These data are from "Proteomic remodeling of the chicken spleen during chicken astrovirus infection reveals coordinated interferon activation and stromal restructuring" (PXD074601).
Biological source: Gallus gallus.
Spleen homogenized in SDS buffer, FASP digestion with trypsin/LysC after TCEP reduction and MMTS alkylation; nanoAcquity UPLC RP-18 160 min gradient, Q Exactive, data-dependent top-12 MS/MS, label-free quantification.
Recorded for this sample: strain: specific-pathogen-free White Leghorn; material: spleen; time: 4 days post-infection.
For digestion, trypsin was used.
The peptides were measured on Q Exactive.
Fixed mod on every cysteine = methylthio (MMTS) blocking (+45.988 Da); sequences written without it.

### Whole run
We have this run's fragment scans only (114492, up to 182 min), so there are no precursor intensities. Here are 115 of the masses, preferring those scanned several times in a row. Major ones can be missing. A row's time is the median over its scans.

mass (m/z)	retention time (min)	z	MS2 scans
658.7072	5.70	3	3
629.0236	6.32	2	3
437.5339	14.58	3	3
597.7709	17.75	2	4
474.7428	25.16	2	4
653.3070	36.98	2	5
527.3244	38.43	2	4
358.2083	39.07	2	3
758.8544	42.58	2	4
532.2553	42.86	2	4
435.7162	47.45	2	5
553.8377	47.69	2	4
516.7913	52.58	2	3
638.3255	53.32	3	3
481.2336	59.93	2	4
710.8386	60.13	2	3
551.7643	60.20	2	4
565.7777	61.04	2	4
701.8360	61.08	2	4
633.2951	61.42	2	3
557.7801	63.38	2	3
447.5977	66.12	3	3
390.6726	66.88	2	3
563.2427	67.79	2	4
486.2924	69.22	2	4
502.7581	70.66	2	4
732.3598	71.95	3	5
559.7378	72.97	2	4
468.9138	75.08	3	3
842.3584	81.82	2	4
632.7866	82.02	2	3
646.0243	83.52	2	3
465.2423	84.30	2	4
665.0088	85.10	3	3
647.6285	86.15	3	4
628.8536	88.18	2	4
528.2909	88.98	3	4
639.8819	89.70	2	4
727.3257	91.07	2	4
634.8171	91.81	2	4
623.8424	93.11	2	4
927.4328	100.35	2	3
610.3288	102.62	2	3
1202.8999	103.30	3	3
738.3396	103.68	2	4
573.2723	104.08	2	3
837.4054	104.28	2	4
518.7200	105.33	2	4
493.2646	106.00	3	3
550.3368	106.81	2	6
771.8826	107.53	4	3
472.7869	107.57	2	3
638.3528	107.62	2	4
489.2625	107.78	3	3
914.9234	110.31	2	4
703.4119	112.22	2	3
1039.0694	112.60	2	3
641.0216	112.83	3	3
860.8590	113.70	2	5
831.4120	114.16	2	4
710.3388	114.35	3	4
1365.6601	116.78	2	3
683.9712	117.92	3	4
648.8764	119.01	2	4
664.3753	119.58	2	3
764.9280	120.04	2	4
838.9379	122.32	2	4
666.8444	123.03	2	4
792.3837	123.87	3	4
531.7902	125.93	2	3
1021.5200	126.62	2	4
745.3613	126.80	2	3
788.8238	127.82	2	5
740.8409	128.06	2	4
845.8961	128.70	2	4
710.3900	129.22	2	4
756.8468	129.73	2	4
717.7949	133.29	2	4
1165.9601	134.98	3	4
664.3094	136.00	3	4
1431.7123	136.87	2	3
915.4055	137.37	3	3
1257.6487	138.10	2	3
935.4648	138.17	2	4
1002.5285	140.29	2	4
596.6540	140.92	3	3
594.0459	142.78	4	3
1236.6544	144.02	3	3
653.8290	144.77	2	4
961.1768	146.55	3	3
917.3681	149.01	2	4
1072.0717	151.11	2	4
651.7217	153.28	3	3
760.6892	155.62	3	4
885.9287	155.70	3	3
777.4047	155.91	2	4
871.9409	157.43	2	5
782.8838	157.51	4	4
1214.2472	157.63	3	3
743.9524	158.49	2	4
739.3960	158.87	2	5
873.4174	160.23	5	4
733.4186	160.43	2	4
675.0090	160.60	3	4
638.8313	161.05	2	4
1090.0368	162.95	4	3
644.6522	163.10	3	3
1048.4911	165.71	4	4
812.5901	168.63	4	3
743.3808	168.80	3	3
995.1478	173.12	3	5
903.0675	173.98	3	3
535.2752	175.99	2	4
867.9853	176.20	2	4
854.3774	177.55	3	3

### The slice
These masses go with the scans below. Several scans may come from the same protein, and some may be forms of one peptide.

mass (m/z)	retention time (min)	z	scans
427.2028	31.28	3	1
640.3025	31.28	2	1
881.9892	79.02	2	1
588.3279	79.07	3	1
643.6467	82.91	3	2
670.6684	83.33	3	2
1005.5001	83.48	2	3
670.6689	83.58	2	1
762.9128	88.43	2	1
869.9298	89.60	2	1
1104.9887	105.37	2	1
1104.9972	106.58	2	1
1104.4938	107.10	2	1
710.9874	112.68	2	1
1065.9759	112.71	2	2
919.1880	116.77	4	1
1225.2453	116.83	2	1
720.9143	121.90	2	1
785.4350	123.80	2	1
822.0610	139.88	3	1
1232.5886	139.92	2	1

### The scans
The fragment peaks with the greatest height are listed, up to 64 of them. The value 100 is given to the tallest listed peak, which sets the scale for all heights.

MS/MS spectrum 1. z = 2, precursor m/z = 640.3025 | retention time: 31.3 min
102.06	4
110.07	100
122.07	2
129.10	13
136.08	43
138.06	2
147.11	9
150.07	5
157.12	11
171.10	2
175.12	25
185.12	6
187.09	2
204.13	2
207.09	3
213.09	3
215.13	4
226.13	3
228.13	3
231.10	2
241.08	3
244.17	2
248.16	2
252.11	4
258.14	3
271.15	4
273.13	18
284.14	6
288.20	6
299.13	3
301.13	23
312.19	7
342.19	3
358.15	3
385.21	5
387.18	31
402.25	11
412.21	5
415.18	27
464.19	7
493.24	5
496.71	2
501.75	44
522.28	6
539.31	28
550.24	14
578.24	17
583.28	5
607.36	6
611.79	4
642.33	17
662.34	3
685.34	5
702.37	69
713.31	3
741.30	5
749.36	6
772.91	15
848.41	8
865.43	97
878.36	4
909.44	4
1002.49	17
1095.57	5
First choice: GGYHYYHNLR (confidence 99%)
Source protein: IQ motif containing GTPase activating protein 3 (IQGAP1, A0A8V0WZC4)
Annotated peaks:
immonium H 110.07
y6 865.43
y5 702.37
y7++ 501.75
immonium Y 136.08
a4 387.18
y4 539.31
b4 415.18
y1 175.12
internal YH 301.13
internal YH-CO 273.13
y7 1002.49
b5 578.24
a5 550.24
y3 402.25
y6-NH3 848.41
internal YHY 464.19
y4-NH3 522.28
y2 288.20
y8++ 583.28
y5-NH3 685.34
b6 741.30
y7-NH3++ 493.24
y9++ 611.79
b7 878.36
internal HN 252.11
a6 713.31
internal GYH 358.15
b8++ 496.71

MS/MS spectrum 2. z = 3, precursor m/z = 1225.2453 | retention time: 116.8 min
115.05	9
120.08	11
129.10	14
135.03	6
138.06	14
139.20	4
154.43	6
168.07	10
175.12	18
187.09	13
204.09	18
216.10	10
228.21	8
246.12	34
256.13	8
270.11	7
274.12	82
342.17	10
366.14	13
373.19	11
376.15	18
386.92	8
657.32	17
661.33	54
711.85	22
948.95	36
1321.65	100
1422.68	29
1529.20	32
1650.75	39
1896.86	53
First choice: SWVNQMESQTGEASKLPYDVTPEQALNHEEVR as its M+1 isotope (confidence 60%)
Source protein: IQ motif containing GTPase activating protein 3 (IQGAP1, A0A8V0WZC4), if the peptide is right
Annotated peaks:
y11 1321.65
y11++ 661.33
y29++ 1650.75
y16++ 948.95
a2 246.12
y12 1422.68
y12++ 711.85
y1 175.12
internal PYD 376.15
b3 373.19
internal SQ 216.10

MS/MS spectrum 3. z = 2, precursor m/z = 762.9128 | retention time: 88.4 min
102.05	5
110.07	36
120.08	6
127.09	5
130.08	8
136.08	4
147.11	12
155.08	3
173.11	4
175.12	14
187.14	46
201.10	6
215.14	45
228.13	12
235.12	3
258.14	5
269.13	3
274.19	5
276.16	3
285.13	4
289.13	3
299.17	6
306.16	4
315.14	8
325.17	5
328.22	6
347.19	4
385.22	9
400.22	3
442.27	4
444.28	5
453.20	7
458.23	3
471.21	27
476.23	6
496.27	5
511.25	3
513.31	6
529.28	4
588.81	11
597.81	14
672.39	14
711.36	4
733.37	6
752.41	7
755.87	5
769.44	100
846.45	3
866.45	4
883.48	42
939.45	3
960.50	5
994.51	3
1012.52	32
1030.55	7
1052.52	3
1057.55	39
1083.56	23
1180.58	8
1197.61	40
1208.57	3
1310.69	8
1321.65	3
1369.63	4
First choice: TLINAENPPMAVVR (confidence 99%)
Source protein: IQ motif containing GTPase activating protein 3 (IQGAP1, A0A8V0WZC4)
Annotated peaks:
y7 769.44
a2 187.14
b2 215.14
y8 883.48
y11 1197.61
y9 1012.52
y10 1083.56
y1 175.12
y6 672.39
internal IN 228.13
y7++ 385.22
y11-NH3 1180.58
y12 1310.69
y7-NH3 752.41
internal INA 299.17
b3 328.22
b5 513.31
y2 274.19
y8-NH3 866.45
b4 442.27
y9-H2O 994.51

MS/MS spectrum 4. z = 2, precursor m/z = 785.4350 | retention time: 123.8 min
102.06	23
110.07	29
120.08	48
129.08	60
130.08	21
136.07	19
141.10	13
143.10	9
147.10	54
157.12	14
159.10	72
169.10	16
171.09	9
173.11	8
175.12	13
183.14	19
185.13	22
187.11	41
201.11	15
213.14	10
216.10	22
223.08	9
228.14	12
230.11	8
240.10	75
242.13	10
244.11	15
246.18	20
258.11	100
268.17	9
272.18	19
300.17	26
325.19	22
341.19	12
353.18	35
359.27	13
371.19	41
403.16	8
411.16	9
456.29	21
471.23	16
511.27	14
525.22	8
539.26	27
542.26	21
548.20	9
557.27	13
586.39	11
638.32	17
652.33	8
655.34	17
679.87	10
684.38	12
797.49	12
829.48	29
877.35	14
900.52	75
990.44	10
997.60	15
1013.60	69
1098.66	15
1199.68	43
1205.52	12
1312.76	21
First choice: EQLWLANENLIVK (confidence 99%)
Source protein: IQ motif containing GTPase activating protein 3 (IQGAP1, A0A8V0WZC4)
Annotated peaks:
b2 258.11
y8 900.52
b2-H2O 240.10
y9 1013.60
y10 1199.68
b3 371.19
b3-H2O 353.18
y7 829.48
b4-H2O 539.26
a1 102.06
y11 1312.76
y2 246.18
y3 359.27
b4 557.27
y5 586.39

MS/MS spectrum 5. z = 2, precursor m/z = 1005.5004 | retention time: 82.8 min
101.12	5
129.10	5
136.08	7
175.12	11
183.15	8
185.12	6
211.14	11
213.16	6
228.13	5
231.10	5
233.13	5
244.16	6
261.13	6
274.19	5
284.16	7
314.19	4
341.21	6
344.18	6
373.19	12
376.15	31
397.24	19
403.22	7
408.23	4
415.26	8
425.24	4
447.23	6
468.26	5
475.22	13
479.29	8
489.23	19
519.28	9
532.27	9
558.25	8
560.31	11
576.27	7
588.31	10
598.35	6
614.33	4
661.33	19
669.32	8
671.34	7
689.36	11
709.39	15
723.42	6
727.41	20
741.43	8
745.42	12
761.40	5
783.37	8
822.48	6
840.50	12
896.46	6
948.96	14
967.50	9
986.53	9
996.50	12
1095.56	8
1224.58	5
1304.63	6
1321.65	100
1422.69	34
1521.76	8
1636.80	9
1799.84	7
First choice: LPYDVTPEQALNHEEVR (confidence 99%)
Source protein: IQ motif containing GTPase activating protein 3 (IQGAP1, A0A8V0WZC4)
Annotated peaks:
y11 1321.65
y12 1422.69
internal PYD 376.15
y11++ 661.33
b4 489.23
y16++ 948.96
internal PYDV 475.22
p-H2O++ 996.50
b6 689.36
a5 560.31
b2 211.14
y1 175.12
b5 588.31
y4 532.27
y14 1636.80
y8 967.50
y13 1521.76
y6 783.37
y9 1095.56
y5 669.32
a2 183.15
y15 1799.84
b6-H2O 671.34
internal PYDVT 576.27
immonium Y 136.08
y3 403.22
y11-NH3 1304.63
y7 896.46
y2 274.19
y10 1224.58
y13++ 761.40

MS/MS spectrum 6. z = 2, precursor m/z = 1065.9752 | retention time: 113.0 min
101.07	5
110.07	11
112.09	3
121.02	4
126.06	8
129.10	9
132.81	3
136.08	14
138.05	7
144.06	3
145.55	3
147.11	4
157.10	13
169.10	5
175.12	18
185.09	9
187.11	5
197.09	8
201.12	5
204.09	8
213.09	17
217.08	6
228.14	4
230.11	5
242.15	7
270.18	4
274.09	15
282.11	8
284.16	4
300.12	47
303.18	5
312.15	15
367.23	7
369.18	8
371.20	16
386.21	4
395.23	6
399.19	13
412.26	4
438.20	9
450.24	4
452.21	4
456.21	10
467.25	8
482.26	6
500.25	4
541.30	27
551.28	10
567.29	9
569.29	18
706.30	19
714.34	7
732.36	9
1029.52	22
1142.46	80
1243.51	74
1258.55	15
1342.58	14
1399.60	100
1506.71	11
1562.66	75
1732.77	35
First choice: SPDVGLYGVTPECAETYQR (confidence 99%)
Source protein: IQ motif containing GTPase activating protein 3 (IQGAP1, A0A8V0WZC4)
Annotated peaks:
y12 1399.60
y9 1142.46
y13 1562.66
y10 1243.51
b3 300.12
y15 1732.77
a6 541.30
b6 569.29
y1 175.12
internal PD 213.09
a4 371.20
internal PDV 312.15
y11 1342.58
immonium Y 136.08
b4 399.19
a2 157.10
b5 456.21
b6-H2O 551.28
b5-H2O 438.20
b2 185.09
y4 567.29
b7 732.36
b3-H2O 282.11
internal PDVG 369.18
b7-H2O 714.34
internal PDVGL 482.26
immonium Q 101.07
y2 303.18
internal VT 201.12
internal VGL 270.18
immonium R-NH3 112.09

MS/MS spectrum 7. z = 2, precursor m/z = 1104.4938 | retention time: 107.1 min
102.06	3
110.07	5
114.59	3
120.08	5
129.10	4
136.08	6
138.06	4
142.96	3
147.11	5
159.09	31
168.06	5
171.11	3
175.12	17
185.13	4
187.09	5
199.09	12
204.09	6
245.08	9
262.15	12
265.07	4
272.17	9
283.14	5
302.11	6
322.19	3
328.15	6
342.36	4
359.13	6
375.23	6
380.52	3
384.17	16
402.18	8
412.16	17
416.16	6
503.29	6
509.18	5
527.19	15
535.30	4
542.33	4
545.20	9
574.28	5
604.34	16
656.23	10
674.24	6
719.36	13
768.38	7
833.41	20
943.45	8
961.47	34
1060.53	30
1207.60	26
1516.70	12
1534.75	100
First choice: EGGWDEPTEFVQNDTQLSR (confidence 99%)
Source protein: IQ motif containing GTPase activating protein 3 (IQGAP1, A0A8V0WZC4)
Annotated peaks:
y13 1534.75
y8 961.47
immonium W 159.09
y9 1060.53
y10 1207.60
y7 833.41
y1 175.12
b4-H2O 412.16
y5 604.34
b5-H2O 527.19
y6 719.36
y2 262.15
b6-H2O 656.23
b5 545.20
internal DE 245.08
y8-H2O 943.45
internal EPT 328.15
y4 503.29
b6 674.24
internal WD 302.11
y3 375.23
internal GWD 359.13
internal GGWD 416.16
immonium F 120.08
internal PTEFV 574.28
a1 102.06

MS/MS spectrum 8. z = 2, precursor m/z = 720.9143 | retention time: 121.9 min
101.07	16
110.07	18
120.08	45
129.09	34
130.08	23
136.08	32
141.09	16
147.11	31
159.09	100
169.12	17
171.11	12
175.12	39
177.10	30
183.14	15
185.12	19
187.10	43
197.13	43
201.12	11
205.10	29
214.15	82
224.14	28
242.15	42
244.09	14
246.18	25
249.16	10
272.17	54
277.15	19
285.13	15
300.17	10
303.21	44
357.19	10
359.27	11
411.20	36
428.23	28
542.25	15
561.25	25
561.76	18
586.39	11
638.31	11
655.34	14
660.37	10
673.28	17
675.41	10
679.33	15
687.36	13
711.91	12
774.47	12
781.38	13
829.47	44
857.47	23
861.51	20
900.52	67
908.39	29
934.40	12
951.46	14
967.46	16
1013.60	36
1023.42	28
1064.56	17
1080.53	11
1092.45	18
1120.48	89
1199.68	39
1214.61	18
Relative to scan 4, this peptide measures about 129.04 Da lighter. Recurring here: that scan's y2, y3, y5, y7, y8, y9 and y10. Moved by the same mass: scan 4's b3 to 242.15 (b2 here), b4 to 428.23 (b3 here).
First choice: QLWLANENLIVK (confidence 99%)
Source protein: IQ motif containing GTPase activating protein 3 (IQGAP1, A0A8V0WZC4)
Annotated peaks:
immonium W 159.09
a2 214.15
y8 900.52
y7 829.47
b2 242.15
y10 1199.68
b3-NH3 411.20
y9 1013.60
y1 147.11
b3 428.23
b2-H2O 224.14
y2 246.18
b9-H2O 1064.56
a1 101.07
b8-H2O 951.46
p-H2O++ 711.91
y3 359.27
y5 586.39

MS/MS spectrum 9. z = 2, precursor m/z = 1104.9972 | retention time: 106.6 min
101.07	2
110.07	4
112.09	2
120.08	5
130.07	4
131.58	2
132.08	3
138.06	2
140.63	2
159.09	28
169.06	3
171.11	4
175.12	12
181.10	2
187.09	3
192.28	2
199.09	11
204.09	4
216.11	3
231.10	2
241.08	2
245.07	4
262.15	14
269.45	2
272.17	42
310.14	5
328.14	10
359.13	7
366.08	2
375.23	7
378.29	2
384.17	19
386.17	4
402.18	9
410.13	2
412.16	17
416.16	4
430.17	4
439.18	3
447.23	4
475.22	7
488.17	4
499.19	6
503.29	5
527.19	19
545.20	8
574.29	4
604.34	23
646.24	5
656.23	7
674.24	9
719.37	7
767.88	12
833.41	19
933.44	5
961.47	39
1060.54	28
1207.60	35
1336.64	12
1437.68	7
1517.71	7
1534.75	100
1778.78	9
First choice: EGGWDEPTEFVQNDTQLSR as its M+1 isotope (confidence 99%)
Source protein: IQ motif containing GTPase activating protein 3 (IQGAP1, A0A8V0WZC4)
Annotated peaks:
y13 1534.75
y8 961.47
y10 1207.60
immonium W 159.09
y9 1060.54
y5 604.34
y7 833.41
b5-H2O 527.19
b4-H2O 412.16
y2 262.15
y1 175.12
y13++ 767.88
y11 1336.64
a4 402.18
b6 674.24
b5 545.20
internal GWD 359.13
y6 719.37
b6-H2O 656.23
internal PTEF 475.22
y3 375.23
y12 1437.68
y13-NH3 1517.71
a6 646.24
y4 503.29
immonium F 120.08
b4 430.17
internal GGWD 416.16
b2-H2O 169.06
immonium R-NH3 112.09
immonium Q 101.07
internal TE 231.10

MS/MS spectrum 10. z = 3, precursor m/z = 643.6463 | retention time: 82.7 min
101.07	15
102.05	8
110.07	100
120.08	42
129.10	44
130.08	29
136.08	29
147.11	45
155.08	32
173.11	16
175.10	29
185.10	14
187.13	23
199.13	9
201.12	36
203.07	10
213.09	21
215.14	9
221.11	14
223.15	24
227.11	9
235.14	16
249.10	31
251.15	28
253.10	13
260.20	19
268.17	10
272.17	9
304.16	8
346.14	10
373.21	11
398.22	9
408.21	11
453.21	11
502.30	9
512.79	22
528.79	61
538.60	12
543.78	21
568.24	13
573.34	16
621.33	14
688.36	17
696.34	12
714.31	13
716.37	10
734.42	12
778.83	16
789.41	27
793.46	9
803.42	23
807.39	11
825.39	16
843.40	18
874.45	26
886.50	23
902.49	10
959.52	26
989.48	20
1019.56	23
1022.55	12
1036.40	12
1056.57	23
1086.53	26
First choice: DSLHDKFPDAGEDELLK (confidence 99%)
Source protein: IQ motif containing GTPase activating protein 3 (IQGAP1, A0A8V0WZC4)
Annotated peaks:
immonium H 110.07
y1 147.11
immonium F 120.08
y8 874.45
y10 1086.53
y7 803.42
y10++ 543.78
y9 989.48
y2 260.20
b7 843.40
b7-H2O 825.39
b14++ 778.83
b13++ 714.31
b5 568.24
y14+++ 538.60
b6 696.34
y14++ 807.39
b4 453.21
b2 203.07

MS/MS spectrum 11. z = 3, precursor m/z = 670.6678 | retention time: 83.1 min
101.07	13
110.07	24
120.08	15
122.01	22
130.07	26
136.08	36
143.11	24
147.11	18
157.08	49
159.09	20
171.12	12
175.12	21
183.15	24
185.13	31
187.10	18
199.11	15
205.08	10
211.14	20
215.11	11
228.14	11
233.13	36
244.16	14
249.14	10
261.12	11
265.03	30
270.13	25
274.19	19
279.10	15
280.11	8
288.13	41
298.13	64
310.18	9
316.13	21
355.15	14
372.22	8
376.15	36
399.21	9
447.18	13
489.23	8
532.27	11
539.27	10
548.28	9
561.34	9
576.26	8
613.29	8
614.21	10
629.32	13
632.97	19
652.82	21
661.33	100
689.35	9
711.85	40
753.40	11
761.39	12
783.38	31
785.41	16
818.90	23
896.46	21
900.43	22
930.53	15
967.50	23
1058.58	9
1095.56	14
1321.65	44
The same neutral mass as scan 5, at another charge and at about the same time. The peaks in common include that scan's y4, y6, y7, y8, y9, y11, y11++ and y13++.
First choice: LPYDVTPEQALNHEEVR (confidence 99%)
Source protein: IQ motif containing GTPase activating protein 3 (IQGAP1, A0A8V0WZC4)
Annotated peaks:
y11++ 661.33
y11 1321.65
y12++ 711.85
internal PYD 376.15
immonium Y 136.08
y6 783.38
immonium H 110.07
y14++ 818.90
y8 967.50
y15++ 900.43
y1 175.12
y11-NH3++ 652.82
y7 896.46
b2 211.14
y2 274.19
y16+++ 632.97
y9 1095.56
y13++ 761.39
y4 532.27
y9-H2O++ 539.27
b6 689.35
y9++ 548.28
b4 489.23
internal PYDVT 576.26

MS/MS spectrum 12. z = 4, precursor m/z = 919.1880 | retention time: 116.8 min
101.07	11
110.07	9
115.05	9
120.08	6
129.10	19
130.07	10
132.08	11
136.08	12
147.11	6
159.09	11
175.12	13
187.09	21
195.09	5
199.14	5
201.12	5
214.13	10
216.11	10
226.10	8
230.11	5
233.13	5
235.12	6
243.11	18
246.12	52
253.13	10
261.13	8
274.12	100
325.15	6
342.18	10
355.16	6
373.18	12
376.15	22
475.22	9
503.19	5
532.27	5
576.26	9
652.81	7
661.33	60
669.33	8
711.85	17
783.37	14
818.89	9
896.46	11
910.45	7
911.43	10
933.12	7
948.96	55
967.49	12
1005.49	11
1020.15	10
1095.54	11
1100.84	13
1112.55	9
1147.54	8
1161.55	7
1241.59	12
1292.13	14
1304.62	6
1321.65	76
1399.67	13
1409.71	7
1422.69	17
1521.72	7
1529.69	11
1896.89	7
First choice: SWVNQMESQTGEASKLPYDVTPEQALNHEEVR as its M+1 isotope (confidence 95%)
Source protein: IQ motif containing GTPase activating protein 3 (IQGAP1, A0A8V0WZC4)
Annotated peaks:
y11 1321.65
y11++ 661.33
y16++ 948.96
a2 246.12
internal PYD 376.15
internal NQ 243.11
y12 1422.69
y12++ 711.85
y23++ 1292.13
y6 783.37
y29+++ 1100.84
y1 175.12
y25++ 1399.67
immonium Y 136.08
b3 373.18
y22++ 1241.59
y8 967.49
y9 1095.54
y7 896.46
immonium Q 101.07
y27++ 1529.69
y17++ 1005.49
immonium W 159.09
y27+++ 1020.15
internal VNQ 342.18
immonium H 110.07
internal PYDVT 576.26
internal PYDV 475.22
y14++ 818.89
y5 669.33
y16 1896.89
y11-NH3++ 652.81
y11-NH3 1304.62
y4 532.27
internal QT 230.11
internal NQME 503.19

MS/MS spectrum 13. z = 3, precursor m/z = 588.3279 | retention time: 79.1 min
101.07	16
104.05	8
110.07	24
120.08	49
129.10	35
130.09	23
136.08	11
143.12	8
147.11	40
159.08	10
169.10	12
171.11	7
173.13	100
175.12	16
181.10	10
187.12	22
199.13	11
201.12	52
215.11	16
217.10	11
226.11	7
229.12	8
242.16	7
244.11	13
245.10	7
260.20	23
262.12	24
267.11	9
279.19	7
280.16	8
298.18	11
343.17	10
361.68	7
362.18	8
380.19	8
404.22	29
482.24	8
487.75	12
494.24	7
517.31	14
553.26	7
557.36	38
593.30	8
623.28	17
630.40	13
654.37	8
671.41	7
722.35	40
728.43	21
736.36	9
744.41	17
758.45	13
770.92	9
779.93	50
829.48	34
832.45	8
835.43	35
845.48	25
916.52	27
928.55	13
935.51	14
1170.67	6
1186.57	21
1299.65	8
First choice: VDQIHEIVTGNPTVIK (confidence 99%)
Source protein: IQ motif containing GTPase activating protein 3 (IQGAP1, A0A8V0WZC4)
Annotated peaks:
b6 722.35
y1 147.11
y5 557.36
b7 835.43
y8 829.48
immonium H 110.07
y2 260.20
y1-NH3 130.09
y7 728.43
y9 928.55
internal PTV 298.18
b3 343.17
internal IHE-H2O 362.18
b5 593.30
internal IHE 380.19
y15++ 832.45
y12++ 654.37
internal PTV-H2O 280.16
y5++ 279.19
internal DQIH 494.24
y6 671.41
b6++ 361.68
y11 1170.67
Probably mixed in: FNASQLITQR [z=2] - y1 175.12, b2 262.12, y3 404.22, y4 517.31, y5 630.40, y6 758.45, y7 845.48, y8 916.52

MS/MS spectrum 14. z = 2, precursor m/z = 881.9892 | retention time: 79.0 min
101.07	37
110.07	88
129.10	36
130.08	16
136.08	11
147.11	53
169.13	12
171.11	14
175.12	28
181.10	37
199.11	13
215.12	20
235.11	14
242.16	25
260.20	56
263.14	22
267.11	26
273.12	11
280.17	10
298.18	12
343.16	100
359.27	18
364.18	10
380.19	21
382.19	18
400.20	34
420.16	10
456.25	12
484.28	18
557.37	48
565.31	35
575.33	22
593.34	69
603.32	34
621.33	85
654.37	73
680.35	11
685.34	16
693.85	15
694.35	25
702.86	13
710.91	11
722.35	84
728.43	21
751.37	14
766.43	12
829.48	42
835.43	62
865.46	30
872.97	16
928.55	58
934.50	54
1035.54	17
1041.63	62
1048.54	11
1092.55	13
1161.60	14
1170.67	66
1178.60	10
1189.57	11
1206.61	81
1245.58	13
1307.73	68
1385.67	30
Same neutral mass as scan 13, at another charge and at about the same time. Shared peaks include that scan's y1, y2, y5, y7, y8, y9, y11 and y12++.
First choice: VDQIHEIVTGNPTVIK (confidence 99%)
Source protein: IQ motif containing GTPase activating protein 3 (IQGAP1, A0A8V0WZC4)
Annotated peaks:
b3 343.16
immonium H 110.07
b6 722.35
b11 1206.61
y12++ 654.37
y12 1307.73
y11 1170.67
b7 835.43
y10 1041.63
y9 928.55
y2 260.20
b8 934.50
y1 147.11
y5 557.37
y8 829.48
internal PT-H2O 181.10
immonium Q 101.07
internal HE 267.11
b13-NH3++ 694.35
internal IHE 380.19
y7 728.43
y3 359.27
b9 1035.54
y1-NH3 130.08
b13-H2O++ 693.85
internal PT-CO 171.11
b13++ 702.86
internal PT 199.11
y14-NH3++ 766.43
b4 456.25
internal PTV 298.18
internal TGN 273.12
y13++ 710.91
internal PTV-H2O 280.17

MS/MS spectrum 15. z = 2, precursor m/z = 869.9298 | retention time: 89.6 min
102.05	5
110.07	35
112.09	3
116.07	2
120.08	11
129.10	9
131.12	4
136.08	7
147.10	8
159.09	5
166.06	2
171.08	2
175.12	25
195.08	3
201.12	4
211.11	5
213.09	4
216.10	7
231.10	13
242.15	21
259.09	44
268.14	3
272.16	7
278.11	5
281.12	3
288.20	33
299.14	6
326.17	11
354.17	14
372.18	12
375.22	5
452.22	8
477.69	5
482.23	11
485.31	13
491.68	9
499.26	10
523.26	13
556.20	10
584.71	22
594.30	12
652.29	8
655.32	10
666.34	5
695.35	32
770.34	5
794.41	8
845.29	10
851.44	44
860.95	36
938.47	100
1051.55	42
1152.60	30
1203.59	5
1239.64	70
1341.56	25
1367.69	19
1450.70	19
First choice: EEIQSTISGVTAAYNR (confidence 99%)
Source protein: IQ motif containing GTPase activating protein 3 (IQGAP1, A0A8V0WZC4)
Annotated peaks:
y9 938.47
y12 1239.64
y8 851.44
b2 259.09
y10 1051.55
y6 695.35
y11 1152.60
y1 175.12
internal IQ 242.15
y13 1367.69
b14 1450.70
b3-H2O 354.17
y4 523.26
a2 231.10
b3 372.18
y5 594.30
b4-H2O 482.23
y3 452.22
y7 794.41
immonium Y 136.08
internal QS 216.10
a1 102.05
internal YN 278.11
internal IS 201.12
immonium R-NH3 112.09

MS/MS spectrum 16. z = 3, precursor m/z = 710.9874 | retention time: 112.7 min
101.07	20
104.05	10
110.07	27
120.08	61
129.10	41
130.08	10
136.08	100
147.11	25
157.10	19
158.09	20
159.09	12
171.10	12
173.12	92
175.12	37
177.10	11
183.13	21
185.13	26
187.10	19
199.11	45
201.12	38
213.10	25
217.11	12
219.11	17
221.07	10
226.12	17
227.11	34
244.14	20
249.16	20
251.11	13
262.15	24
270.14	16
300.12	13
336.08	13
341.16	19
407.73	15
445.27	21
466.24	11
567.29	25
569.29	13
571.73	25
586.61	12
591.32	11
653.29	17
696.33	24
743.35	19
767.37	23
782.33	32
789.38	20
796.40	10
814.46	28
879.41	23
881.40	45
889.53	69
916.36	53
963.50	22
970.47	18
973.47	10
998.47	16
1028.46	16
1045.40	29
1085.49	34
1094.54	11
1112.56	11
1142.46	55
Same neutral mass as scan 6, at another charge and at about the same time. The peaks in common include scan 6's b3, b6, y1, y4 and y9.
First choice: SPDVGLYGVTPECAETYQR (confidence 99%)
Source protein: IQ motif containing GTPase activating protein 3 (IQGAP1, A0A8V0WZC4)
Annotated peaks:
immonium Y 136.08
y9 1142.46
y7 916.36
y1 175.12
y8 1045.40
y9++ 571.73
y4 567.29
y5 696.33
y6 767.37
y1-NH3 158.09
b8 789.38
immonium Q 101.07
a2 157.10
b3 300.12
b6 569.29
y3 466.24

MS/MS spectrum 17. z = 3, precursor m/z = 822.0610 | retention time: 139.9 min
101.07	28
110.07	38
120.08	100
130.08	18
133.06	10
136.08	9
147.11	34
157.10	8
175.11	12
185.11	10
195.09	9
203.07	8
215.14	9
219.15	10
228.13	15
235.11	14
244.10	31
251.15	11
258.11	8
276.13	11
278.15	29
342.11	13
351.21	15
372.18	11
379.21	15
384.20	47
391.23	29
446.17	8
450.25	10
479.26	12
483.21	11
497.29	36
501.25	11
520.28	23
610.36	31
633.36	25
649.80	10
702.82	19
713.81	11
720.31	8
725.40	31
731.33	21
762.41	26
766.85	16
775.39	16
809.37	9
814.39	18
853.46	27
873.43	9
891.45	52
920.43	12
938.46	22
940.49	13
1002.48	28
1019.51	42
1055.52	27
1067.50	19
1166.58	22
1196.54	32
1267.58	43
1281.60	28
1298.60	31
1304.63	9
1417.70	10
First choice: FVHLLDQSDQDFQEELELMK (confidence 99%)
Source protein: IQ motif containing GTPase activating protein 3 (IQGAP1, A0A8V0WZC4)
Annotated peaks:
immonium F 120.08
y7 891.45
b3 384.20
y8 1019.51
immonium H 110.07
b4 497.29
y1 147.11
b5 610.36
b6 725.40
b11 1298.60
y2 278.15
y8-NH3 1002.48
y10 1281.60
immonium Q 101.07
b7 853.46
b9 1055.52
y6 762.41
y5 633.36
y4 520.28
y9 1166.58
b8 940.49
internal HLLD 479.26
internal HL 251.15
internal FQ 276.13
y8-H2O++ 501.25
a2 219.15
b11++ 649.80
y7-H2O 873.43

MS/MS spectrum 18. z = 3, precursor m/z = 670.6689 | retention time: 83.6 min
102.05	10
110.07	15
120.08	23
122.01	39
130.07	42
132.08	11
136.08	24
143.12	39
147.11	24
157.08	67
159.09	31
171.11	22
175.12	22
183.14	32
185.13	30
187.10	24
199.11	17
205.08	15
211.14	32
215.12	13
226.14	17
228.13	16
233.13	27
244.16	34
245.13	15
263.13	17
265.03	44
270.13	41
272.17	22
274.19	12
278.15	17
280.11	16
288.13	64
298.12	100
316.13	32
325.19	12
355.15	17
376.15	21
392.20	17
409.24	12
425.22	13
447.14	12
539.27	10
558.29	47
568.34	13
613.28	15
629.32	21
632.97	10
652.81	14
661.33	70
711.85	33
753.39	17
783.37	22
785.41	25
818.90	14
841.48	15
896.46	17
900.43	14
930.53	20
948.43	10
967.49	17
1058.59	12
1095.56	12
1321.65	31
The same neutral mass as scan 5, at another charge. Shared peaks include that scan's y1, y2, y6, y7, y8, y9, y11 and y11++.
First choice: LPYDVTPEQALNHEEVR (confidence 99%)
Source protein: IQ motif containing GTPase activating protein 3 (IQGAP1, A0A8V0WZC4)
Annotated peaks:
y11++ 661.33
y12++ 711.85
b2 211.14
y11 1321.65
immonium Y 136.08
y6 783.37
y1 175.12
internal PYD 376.15
y7 896.46
y8 967.49
immonium H 110.07
y14++ 818.90
y15++ 900.43
y11-NH3++ 652.81
y9 1095.56
y2 274.19
y16+++ 632.97
y9-H2O++ 539.27
immonium E 102.05

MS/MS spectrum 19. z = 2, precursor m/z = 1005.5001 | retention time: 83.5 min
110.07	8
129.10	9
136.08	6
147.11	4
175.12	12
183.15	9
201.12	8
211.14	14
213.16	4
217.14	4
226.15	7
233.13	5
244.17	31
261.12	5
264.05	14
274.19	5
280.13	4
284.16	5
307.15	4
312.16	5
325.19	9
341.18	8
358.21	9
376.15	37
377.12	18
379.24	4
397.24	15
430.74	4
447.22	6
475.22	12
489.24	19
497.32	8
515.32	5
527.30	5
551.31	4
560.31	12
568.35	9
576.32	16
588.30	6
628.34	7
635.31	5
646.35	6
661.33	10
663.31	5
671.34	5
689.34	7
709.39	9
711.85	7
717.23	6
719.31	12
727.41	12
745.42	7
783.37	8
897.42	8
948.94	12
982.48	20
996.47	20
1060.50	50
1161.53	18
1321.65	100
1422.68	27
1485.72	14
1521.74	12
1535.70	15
The same precursor as scan 5. Recurring here: that scan's y1, y2, y6, y11, y11++, y12, y13 and y16++.
First choice: LPYDVTPEQALNHEEVR (confidence 99%)
Source protein: IQ motif containing GTPase activating protein 3 (IQGAP1, A0A8V0WZC4)
Annotated peaks:
y11 1321.65
y12 1422.68
p-H2O++ 996.47
b4 489.24
b2 211.14
y16++ 948.94
internal PYDV 475.22
y1 175.12
y13 1521.74
a5 560.31
y11++ 661.33
a2 183.15
immonium H 110.07
y6 783.37
b6 689.34
y12++ 711.85
immonium Y 136.08
b5 588.30
b6-H2O 671.34
y2 274.19

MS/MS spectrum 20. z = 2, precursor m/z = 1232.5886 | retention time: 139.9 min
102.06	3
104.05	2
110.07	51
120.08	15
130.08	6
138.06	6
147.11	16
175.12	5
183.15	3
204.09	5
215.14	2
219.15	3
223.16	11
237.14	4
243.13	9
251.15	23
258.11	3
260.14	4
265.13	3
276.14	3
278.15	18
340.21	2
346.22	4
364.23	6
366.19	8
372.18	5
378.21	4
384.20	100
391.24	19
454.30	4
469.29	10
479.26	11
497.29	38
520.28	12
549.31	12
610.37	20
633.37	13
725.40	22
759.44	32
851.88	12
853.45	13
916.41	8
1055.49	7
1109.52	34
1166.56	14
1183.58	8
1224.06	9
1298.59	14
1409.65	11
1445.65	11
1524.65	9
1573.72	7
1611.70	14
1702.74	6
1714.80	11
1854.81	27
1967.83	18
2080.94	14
The same neutral mass as scan 17, at another charge and at about the same time. The peaks in common include that scan's b6, b7, b11, y1, y2, y4, y5 and y9.
First choice: FVHLLDQSDQDFQEELELMK (confidence 99%)
Source protein: IQ motif containing GTPase activating protein 3 (IQGAP1, A0A8V0WZC4)
Annotated peaks:
b3 384.20
immonium H 110.07
b4 497.29
y18++ 1109.52
y15 1854.81
internal HL 251.15
b6 725.40
b5 610.37
y3 391.24
y2 278.15
y1 147.11
immonium F 120.08
y13 1611.70
y17 2080.94
b11 1298.59
y9 1166.56
y5 633.37
b7 853.45
b14++ 851.88
y4 520.28
y11 1409.65
internal HLLD 479.26
b12 1445.65
internal HL-CO 223.16
a4 469.29
p-NH3++ 1224.06
internal EL 243.13
b10 1183.58
b3-H2O 366.19
b15++ 916.41
b9 1055.49
b13 1573.72
b14 1702.74
y1-NH3 130.08
internal HLL 364.23
y2-H2O 260.14
internal VH 237.14
immonium E 102.06
a2 219.15
internal QE 258.11
internal FQ 276.14
internal EL-CO 215.14
immonium M 104.05

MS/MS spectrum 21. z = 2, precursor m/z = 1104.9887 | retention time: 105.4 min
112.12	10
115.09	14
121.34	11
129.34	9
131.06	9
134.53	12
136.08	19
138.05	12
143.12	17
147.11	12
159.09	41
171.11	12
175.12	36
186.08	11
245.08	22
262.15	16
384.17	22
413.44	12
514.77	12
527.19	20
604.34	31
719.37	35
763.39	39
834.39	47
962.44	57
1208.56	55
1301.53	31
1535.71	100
Against scan 7, this peptide measures about 0.99 Da heavier. Recurring here: that scan's y1, y2, y5 and y6. Shifted by that mass: scan 7's y7 to 834.39, y8 to 962.44, y13 to 1535.71.
First choice: EGGWDEPTEFVQN[Deamidated]DTQLSR (confidence 90%)
Source protein: IQ motif containing GTPase activating protein 3 (IQGAP1, A0A8V0WZC4)
Annotated peaks:
y13 1535.71
y8 962.44
y7 834.39
immonium W 159.09
y1 175.12
y6 719.37
y5 604.34
internal DE 245.08
b5-H2O 527.19
y2 262.15

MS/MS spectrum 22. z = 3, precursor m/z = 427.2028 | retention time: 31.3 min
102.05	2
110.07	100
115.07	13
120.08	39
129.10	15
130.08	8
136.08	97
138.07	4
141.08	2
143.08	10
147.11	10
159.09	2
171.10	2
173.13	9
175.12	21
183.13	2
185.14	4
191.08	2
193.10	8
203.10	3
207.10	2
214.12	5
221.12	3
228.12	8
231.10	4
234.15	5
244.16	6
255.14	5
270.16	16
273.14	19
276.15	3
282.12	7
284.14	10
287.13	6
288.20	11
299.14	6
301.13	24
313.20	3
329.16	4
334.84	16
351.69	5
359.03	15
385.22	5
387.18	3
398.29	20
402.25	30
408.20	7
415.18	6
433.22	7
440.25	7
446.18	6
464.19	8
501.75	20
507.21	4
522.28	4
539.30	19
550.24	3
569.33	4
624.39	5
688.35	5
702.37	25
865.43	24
The same neutral mass as scan 1, at another charge and at about the same time. Recurring here: that scan's y1, y2, y3, y4, y5, y6 and y7++.
First choice: GGYHYYHNLR (confidence 99%)
Source protein: IQ motif containing GTPase activating protein 3 (IQGAP1, A0A8V0WZC4)
Annotated peaks:
immonium H 110.07
immonium Y 136.08
y3 402.25
y5 702.37
y6 865.43
internal YH 301.13
y1 175.12
y7++ 501.75
y4 539.30
internal YH-CO 273.14
y4++ 270.16
y2 288.20
internal YHY 464.19
y9+++ 408.20
y6++ 433.22
y3-NH3 385.22
y5++ 351.69
y4-NH3 522.28

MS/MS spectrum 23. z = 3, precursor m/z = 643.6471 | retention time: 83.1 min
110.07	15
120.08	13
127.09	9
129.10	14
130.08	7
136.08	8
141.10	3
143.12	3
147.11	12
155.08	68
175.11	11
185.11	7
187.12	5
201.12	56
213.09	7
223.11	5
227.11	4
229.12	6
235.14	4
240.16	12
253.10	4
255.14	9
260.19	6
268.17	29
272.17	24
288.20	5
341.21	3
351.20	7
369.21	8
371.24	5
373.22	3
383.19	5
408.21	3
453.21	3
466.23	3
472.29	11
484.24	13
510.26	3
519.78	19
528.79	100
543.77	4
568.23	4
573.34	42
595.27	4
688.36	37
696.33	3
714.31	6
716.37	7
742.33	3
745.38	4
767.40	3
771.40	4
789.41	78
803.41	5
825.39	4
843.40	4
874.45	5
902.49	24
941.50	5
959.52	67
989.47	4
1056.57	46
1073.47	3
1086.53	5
The same precursor as scan 10 and at about the same time. Shared peaks include scan 10's b7, b13++, y1, y7, y8, y9, y10 and y10++.
First choice: DSLHDKFPDAGEDELLK (confidence 90%)
Source protein: IQ motif containing GTPase activating protein 3 (IQGAP1, A0A8V0WZC4)
Annotated peaks:
immonium H 110.07
immonium F 120.08
y1 147.11
b13++ 714.31
y8 874.45
y10 1086.53
y7 803.41
y9 989.47
b7-H2O 825.39
b5 568.23
b7 843.40
y10++ 543.77
b4++ 227.11
b6 696.33
b4 453.21
Probably mixed in: DIPGLTDTTVPR [z=2] - b2 229.12, y2 272.17, y3 371.24, b4 383.19, y4 472.29, y5 573.34, y6 688.36, y7 789.41, y8 902.49, y9 959.52, y10 1056.57

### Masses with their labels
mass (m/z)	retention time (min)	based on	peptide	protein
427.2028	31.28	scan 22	GGYHYYHNLR	IQGAP1
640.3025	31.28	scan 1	GGYHYYHNLR	IQGAP1
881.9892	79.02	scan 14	VDQIHEIVTGNPTVIK	IQGAP1
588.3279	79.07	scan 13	VDQIHEIVTGNPTVIK	IQGAP1
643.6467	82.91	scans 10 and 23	DSLHDKFPDAGEDELLK	IQGAP1
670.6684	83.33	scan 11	LPYDVTPEQALNHEEVR	IQGAP1
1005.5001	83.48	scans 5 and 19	LPYDVTPEQALNHEEVR	IQGAP1
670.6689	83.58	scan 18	LPYDVTPEQALNHEEVR	IQGAP1
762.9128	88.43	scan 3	TLINAENPPMAVVR	IQGAP1
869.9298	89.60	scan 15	EEIQSTISGVTAAYNR	IQGAP1
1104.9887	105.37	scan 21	EGGWDEPTEFVQN[Deamidated]DTQLSR	IQGAP1
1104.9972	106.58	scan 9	EGGWDEPTEFVQNDTQLSR as its M+1 isotope	IQGAP1
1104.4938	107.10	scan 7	EGGWDEPTEFVQNDTQLSR	IQGAP1
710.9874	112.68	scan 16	SPDVGLYGVTPECAETYQR	IQGAP1
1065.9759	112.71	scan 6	SPDVGLYGVTPECAETYQR	IQGAP1
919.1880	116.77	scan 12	SWVNQMESQTGEASKLPYDVTPEQALNHEEVR as its M+1 isotope	IQGAP1
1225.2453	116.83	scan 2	SWVNQMESQTGEASKLPYDVTPEQALNHEEVR as its M+1 isotope (uncertain)	IQGAP1, if the peptide is right
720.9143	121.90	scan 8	QLWLANENLIVK	IQGAP1
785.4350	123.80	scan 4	EQLWLANENLIVK	IQGAP1
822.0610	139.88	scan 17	FVHLLDQSDQDFQEELELMK	IQGAP1
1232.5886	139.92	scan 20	FVHLLDQSDQDFQEELELMK	IQGAP1

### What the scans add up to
- Scans 1, 3, 4, 5, 6, 7, 8, 9, 10, 11, 12, 13, 14, 15, 16, 17, 18, 19, 20, 21, 22 and 23: 12 peptides of IQ motif containing GTPase activating protein 3 (IQGAP1, A0A8V0WZC4). These scans cover residues 680-698, 724-733, 736-783, 889-902, 904-923, 1070-1085, 1129-1160 and 1201-1217 of its 1689 residues. Scan 2 may belong here too.